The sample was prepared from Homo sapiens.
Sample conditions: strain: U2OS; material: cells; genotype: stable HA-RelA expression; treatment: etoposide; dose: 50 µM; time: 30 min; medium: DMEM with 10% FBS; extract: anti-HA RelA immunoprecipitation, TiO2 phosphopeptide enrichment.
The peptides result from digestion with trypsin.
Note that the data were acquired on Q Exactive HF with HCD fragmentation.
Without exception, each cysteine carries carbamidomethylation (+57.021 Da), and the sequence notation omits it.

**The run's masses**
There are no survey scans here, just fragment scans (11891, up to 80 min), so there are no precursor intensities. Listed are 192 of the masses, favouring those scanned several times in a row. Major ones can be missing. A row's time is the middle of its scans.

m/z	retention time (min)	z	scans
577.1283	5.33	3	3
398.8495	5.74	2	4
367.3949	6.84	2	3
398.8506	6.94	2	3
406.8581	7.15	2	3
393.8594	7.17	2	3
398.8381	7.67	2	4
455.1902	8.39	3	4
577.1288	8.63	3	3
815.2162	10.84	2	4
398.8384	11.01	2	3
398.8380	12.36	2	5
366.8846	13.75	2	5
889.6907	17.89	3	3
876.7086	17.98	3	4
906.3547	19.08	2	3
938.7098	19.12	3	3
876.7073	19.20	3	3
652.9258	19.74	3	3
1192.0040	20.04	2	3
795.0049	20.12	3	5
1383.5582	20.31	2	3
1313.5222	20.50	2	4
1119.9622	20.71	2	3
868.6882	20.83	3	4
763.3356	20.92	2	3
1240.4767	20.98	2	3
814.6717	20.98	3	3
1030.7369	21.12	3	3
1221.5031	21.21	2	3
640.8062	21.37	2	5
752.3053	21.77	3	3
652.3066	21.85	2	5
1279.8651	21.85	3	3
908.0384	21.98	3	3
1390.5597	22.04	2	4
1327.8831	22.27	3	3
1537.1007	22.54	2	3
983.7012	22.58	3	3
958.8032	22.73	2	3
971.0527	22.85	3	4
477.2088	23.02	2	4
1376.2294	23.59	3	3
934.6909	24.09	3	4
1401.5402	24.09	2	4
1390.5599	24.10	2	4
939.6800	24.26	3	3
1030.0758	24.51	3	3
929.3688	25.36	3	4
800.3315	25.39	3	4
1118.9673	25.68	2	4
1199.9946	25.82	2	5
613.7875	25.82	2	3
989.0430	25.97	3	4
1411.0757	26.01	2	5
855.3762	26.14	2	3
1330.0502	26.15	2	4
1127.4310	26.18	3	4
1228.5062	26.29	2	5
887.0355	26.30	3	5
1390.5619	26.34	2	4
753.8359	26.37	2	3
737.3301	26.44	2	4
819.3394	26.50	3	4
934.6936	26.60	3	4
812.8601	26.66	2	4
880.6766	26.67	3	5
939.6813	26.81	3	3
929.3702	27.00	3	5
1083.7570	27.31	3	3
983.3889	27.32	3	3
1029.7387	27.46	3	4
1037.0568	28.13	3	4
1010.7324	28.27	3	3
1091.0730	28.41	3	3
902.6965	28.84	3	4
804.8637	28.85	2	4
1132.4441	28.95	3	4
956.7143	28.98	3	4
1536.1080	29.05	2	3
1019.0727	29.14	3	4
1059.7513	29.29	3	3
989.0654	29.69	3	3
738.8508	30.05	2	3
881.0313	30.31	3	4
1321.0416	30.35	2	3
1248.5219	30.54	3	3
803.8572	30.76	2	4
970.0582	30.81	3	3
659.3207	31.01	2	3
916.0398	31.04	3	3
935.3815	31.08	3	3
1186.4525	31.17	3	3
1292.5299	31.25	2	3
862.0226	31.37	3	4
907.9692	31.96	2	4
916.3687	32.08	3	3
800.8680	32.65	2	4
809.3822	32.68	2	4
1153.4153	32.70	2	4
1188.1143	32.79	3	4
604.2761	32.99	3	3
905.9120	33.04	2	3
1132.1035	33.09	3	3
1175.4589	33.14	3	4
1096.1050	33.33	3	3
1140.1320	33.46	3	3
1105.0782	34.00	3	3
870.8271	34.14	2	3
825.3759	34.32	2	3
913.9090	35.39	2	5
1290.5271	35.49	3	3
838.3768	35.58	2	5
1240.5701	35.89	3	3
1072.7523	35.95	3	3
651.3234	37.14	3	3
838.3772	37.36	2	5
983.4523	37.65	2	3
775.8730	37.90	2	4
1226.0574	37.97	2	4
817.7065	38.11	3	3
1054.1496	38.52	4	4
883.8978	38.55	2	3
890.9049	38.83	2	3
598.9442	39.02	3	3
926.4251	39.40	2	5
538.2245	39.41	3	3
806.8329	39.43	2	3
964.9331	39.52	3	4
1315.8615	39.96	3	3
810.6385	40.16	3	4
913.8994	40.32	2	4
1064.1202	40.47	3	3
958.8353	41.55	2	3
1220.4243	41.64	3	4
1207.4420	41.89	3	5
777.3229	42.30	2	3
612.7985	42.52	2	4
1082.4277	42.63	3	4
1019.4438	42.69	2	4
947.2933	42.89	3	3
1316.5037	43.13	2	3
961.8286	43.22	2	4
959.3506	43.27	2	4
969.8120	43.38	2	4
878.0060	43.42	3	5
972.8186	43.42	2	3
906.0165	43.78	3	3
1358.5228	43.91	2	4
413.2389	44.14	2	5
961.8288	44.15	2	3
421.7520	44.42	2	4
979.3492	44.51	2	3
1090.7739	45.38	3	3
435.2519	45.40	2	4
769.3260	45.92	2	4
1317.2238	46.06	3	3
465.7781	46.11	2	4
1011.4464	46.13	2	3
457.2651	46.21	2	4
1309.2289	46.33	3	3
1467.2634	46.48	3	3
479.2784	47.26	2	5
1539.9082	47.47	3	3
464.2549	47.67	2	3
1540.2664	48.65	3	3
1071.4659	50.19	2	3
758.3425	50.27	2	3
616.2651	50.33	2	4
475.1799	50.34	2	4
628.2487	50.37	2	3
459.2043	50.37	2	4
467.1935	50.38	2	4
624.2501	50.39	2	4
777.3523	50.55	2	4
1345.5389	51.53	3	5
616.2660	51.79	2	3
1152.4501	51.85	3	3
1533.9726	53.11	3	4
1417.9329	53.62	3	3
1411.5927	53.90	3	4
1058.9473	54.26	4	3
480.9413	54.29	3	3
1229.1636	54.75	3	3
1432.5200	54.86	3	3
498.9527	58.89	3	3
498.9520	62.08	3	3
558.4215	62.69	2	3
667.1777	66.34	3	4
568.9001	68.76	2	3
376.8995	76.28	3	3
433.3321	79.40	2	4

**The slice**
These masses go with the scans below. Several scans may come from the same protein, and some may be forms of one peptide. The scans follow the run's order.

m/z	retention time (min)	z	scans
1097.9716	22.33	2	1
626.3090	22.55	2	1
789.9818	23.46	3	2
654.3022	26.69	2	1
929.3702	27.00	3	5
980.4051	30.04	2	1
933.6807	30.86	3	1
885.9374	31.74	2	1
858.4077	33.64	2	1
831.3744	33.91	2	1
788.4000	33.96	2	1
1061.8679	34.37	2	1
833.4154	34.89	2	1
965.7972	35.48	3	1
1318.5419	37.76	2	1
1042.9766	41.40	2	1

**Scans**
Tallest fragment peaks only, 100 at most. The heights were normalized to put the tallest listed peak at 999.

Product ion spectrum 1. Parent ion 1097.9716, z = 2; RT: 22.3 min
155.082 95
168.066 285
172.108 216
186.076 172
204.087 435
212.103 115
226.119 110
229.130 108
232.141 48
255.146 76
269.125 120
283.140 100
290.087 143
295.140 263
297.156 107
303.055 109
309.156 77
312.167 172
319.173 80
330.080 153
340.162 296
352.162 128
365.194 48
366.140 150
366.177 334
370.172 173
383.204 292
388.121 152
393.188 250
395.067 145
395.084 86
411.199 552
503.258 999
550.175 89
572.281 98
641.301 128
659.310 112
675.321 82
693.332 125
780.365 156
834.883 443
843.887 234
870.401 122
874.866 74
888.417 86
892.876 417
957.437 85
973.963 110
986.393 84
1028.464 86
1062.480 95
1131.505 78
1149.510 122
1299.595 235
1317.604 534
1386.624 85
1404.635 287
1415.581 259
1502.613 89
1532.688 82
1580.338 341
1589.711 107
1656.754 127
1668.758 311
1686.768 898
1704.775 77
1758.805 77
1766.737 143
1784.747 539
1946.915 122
Fragment matches:
int(GP)	155.08
b3	212.10
int(PGA)	226.12
y2	232.14
b4	269.13
int(GPGA)	283.14
int(PGAA)	297.16
a5	312.17
y3	319.17
b5	340.16
int(PGGAS)	370.17
a6	383.20
b6-H2O	393.19
b6	411.20
y5	503.26
y6-H3PO4	572.28
y7-H3PO4	659.31
b10-H2O	675.32
b10	693.33
b11	780.37
y20-H3PO4²⁺	843.89
y10-H3PO4	888.42
y20²⁺	892.88
y10	986.39
y12-H3PO4	1062.48
y13-H3PO4	1149.51
y15-H3PO4	1317.60
y16-H3PO4	1404.64
y15	1415.58
y16	1502.61
y18-H3PO4	1532.69
y19-H3PO4	1589.71
y20-H3PO4	1686.77
y20-H2O	1766.74
y20	1784.75
ID: GGPGAAPGGASPASSSSAASS[Phospho]PSSGR
Match probability: 0.95
Runners-up: none

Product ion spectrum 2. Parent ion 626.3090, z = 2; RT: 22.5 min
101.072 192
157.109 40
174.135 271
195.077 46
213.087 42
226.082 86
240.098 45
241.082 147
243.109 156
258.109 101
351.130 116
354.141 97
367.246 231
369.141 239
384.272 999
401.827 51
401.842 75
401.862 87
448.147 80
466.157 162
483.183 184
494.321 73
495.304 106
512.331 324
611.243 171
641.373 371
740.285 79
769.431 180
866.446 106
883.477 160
Fragment matches: -
ID: unknown

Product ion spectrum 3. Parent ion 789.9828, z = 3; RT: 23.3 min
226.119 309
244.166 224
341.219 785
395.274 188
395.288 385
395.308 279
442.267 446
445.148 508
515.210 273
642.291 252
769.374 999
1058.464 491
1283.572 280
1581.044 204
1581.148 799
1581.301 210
Fragment matches:
int(PQ)	226.12
y2	244.17
y3	341.22
y4	442.27
int(PQSSD)	515.21
y12²⁺	642.29
y7	769.37
y10	1058.46
y12	1283.57
ID: SSGSSGCPS[Phospho]PTPQSSDPDDTPPK
Match probability: 0.40
Runners-up: SSGSSGCPSPT[Phospho]PQSSDPDDTPPK (0.10); S[Phospho]SGSSGCPSPTPQSSDPDDTPPK (0.10); SSGSS[Phospho]GCPSPTPQSSDPDDTPPK (0.10)
The peaks do not settle the modification site.

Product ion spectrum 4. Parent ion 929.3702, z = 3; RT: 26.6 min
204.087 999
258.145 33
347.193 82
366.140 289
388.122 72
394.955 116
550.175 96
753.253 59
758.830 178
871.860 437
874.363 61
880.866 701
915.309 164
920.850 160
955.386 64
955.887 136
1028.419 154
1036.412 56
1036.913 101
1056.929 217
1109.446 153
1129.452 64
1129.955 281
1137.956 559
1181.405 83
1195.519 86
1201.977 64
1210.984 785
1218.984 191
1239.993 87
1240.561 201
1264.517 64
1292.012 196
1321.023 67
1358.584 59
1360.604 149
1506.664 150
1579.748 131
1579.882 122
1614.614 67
Fragment matches: -
ID: not identified

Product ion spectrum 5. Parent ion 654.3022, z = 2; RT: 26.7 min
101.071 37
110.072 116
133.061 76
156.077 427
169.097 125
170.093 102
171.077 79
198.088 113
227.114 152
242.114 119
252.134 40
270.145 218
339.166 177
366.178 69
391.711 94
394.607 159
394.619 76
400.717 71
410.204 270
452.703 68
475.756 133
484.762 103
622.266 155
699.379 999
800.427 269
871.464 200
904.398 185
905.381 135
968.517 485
Fragment matches:
imm(Q)	101.07
int(AP)	169.10
b2-H3PO4	171.08
b3-H3PO4	242.11
int(PAT-H2O)	252.13
int(PAT)	270.15
b4-H3PO4	339.17
y7-H2O²⁺	391.71
y7²⁺	400.72
b5-H3PO4	410.20
y9-H2O²⁺	475.76
y9²⁺	484.76
y6	699.38
y7	800.43
y8	871.46
y9	968.52
ID: TS[Phospho]APATPEIQGR
Match probability: 0.60
Runners-up: T[Phospho]SAPATPEIQGR (0.30)
The peaks do not settle the modification site.

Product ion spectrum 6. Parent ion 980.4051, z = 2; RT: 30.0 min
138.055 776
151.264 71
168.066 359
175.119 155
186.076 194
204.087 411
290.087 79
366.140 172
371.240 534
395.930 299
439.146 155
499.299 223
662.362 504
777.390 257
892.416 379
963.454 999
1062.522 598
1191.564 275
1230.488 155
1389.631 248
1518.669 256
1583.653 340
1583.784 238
Fragment matches:
y1	175.12
y3	371.24
y4	499.30
y5	662.36
y6	777.39
y7	892.42
y8	963.45
y9	1062.52
y10	1191.56
y12-H3PO4	1389.63
y13-H3PO4	1518.67
ID: ASGQES[Phospho]EEVADDYQPVR
Match probability: 0.98
Runners-up: none

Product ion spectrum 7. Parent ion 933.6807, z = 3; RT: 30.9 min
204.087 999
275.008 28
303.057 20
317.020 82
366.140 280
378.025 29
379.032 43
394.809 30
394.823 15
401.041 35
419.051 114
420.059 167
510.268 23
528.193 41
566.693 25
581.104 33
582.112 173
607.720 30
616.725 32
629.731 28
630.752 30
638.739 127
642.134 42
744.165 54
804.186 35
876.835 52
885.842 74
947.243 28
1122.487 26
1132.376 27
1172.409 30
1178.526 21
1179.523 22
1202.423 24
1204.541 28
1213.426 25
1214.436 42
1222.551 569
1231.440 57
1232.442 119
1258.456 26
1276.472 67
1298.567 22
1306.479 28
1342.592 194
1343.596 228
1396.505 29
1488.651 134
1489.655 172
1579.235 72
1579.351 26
Fragment matches: -
ID: none found

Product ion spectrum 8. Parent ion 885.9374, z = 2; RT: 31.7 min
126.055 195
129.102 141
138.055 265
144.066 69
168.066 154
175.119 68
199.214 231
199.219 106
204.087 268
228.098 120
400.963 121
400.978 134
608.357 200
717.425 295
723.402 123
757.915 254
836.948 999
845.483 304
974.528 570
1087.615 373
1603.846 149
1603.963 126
Fragment matches:
y1	175.12
b3-H3PO4	228.10
y11²⁺	608.36
y7	717.43
y13²⁺	723.40
y14-H3PO4²⁺	757.92
p-H3PO4²⁺	836.95
y8	845.48
y9	974.53
y10	1087.62
ID: SAS[Phospho]TEKLEQGTSALIR
Match probability: 0.90
Runners-up: none

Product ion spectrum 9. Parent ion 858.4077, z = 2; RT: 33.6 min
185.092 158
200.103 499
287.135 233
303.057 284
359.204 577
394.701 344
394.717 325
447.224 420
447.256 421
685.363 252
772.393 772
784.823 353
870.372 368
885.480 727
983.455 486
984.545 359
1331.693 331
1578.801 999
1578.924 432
Fragment matches:
int(SP)	185.09
b2	200.10
b3	287.14
y3	359.20
int(PSYV)	447.22
y7-H3PO4	685.36
y8-H3PO4	772.39
y8	870.37
y9-H3PO4	885.48
y9	983.46
y10-H3PO4	984.55
y13-H3PO4	1331.69
ID: AQSPSYVISTGVS[Phospho]PSR
Match probability: 0.85
Runners-up: none

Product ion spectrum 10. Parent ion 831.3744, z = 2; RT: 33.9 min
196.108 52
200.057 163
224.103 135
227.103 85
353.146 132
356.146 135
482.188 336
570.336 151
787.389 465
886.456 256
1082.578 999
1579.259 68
Fragment matches:
b3-H3PO4	224.10
int(PE)	227.10
b4-H3PO4	353.15
int(PEE)	356.15
b5-H3PO4	482.19
y5	570.34
y7	787.39
y8	886.46
y10	1082.58
ID: GS[Phospho]PEEPVVGCPLGQR
Match probability: 0.90
Runners-up: none

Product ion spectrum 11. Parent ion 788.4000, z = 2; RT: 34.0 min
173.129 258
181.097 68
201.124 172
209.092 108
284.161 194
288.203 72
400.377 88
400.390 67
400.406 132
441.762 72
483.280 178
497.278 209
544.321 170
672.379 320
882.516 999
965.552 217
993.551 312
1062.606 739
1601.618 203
Fragment matches:
a2	173.13
b2	201.12
b3-H2O	284.16
y2	288.20
y7²⁺	441.76
y8-H3PO4²⁺	483.28
y4	544.32
y5	672.38
y7	882.52
y8-H3PO4	965.55
y9-H3PO4	1062.61
ID: SLTNPT[Phospho]PIQQQLR
Match probability: 0.99
Runners-up: none

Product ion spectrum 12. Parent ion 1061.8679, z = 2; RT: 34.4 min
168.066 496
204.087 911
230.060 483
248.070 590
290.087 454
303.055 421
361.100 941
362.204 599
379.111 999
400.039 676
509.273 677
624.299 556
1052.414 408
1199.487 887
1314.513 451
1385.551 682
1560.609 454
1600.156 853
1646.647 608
Fragment matches:
b2-H2O	230.06
b2	248.07
b3-H2O	361.10
y3	362.20
b3	379.11
y4	509.27
y5	624.30
y9-H3PO4	1052.41
y10-H3PO4	1199.49
y11-H3PO4	1314.51
y12-H3PO4	1385.55
y15-H3PO4	1646.65
ID: CSMSSSADFS[Phospho]DEDDFSQK
Match probability: 0.99
Runners-up: none

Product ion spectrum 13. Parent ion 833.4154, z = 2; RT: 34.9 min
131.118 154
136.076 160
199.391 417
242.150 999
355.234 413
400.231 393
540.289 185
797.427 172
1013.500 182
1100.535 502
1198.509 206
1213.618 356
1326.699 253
Fragment matches:
b2	242.15
b3	355.23
y3	400.23
y5-H3PO4	540.29
y8-H3PO4	797.43
y10-H3PO4	1013.50
y11-H3PO4	1100.54
y11	1198.51
y12-H3PO4	1213.62
y13-H3PO4	1326.70
ID: IQIISTDSAVAS[Phospho]PQR
Match probability: 0.98
Runners-up: none

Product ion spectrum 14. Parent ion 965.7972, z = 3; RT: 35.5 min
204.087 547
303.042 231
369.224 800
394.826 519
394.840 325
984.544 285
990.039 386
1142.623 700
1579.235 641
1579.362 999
Fragment matches:
y3	369.22
y9	984.54
y20²⁺	990.04
y11	1142.62
ID: TVSS[Phospho]PPTS[Phospho]PRPGSAATVSASTSNIIPPR
Match probability: 0.35
Runners-up: TVS[Phospho]SPPTS[Phospho]PRPGSAATVSASTSNIIPPR (0.10)
The peaks do not settle the modification site.

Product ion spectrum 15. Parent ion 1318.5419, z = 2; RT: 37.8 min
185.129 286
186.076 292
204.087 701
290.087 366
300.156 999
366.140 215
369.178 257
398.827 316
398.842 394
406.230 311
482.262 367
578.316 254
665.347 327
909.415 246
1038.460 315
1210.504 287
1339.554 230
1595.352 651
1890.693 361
Fragment matches:
b2	185.13
b3	300.16
y4	406.23
b5-H3PO4	482.26
y6	578.32
y7	665.35
y9	909.42
y10	1038.46
y12	1210.50
y13	1339.55
ID: ALDIS[Phospho]LSSGEEDEGDEEDSTAGTTK
Match probability: 0.45
Runners-up: ALDISLS[Phospho]SGEEDEGDEEDSTAGTTK (0.25); ALDISLSS[Phospho]GEEDEGDEEDSTAGTTK (0.15)
The peaks do not settle the modification site.

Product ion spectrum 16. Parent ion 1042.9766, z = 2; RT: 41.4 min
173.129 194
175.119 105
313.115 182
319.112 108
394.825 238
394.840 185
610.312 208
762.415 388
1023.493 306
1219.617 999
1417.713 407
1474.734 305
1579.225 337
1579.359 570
Fragment matches:
a2	173.13
y1	175.12
y10²⁺	610.31
y6	762.42
y8	1023.49
y10	1219.62
y12	1417.71
y13	1474.73
ID: TVDS[Phospho]QGPTPVCTPTFLER
Match probability: 0.55
Runners-up: T[Phospho]VDSQGPTPVCTPTFLER (0.35)
The peaks do not settle the modification site.

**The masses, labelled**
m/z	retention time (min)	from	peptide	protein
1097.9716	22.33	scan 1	GGPGAAPGGASPASSSSAASS[Phospho]PSSGR	KLF16
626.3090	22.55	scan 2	not assigned	-
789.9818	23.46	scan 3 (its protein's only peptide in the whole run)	SSGSSGCPS[Phospho]PTPQSSDPDDTPPK (only a guess)	CBX6, if the peptide is right (rests on one peptide)
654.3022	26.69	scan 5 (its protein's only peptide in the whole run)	TS[Phospho]APATPEIQGR (site uncertain)	INAVA (rests on one peptide)
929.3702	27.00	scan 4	not assigned	-
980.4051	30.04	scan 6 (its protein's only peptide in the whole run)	ASGQES[Phospho]EEVADDYQPVR	RNF168 (rests on one peptide)
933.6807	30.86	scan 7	not assigned	-
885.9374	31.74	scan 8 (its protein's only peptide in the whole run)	SAS[Phospho]TEKLEQGTSALIR	MAP7D3 (rests on one peptide)
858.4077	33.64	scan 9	AQSPSYVISTGVS[Phospho]PSR	PKP4
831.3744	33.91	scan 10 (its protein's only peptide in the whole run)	GS[Phospho]PEEPVVGCPLGQR	PWWP3A (rests on one peptide)
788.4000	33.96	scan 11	SLTNPT[Phospho]PIQQQLR	RASAL2
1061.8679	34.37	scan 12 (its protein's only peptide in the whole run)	CSMSSSADFS[Phospho]DEDDFSQK	DST (rests on one peptide)
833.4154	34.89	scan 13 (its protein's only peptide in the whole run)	IQIISTDSAVAS[Phospho]PQR	NR2C2 (rests on one peptide)
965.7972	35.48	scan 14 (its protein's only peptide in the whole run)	TVSS[Phospho]PPTS[Phospho]PRPGSAATVSASTSNIIPPR (only a guess)	SRP72, if the peptide is right (rests on one peptide)
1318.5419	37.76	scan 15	ALDIS[Phospho]LSSGEEDEGDEEDSTAGTTK (site uncertain)	FTSJ3
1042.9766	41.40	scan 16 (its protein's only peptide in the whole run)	TVDS[Phospho]QGPTPVCTPTFLER (site uncertain)	NIFK (rests on one peptide)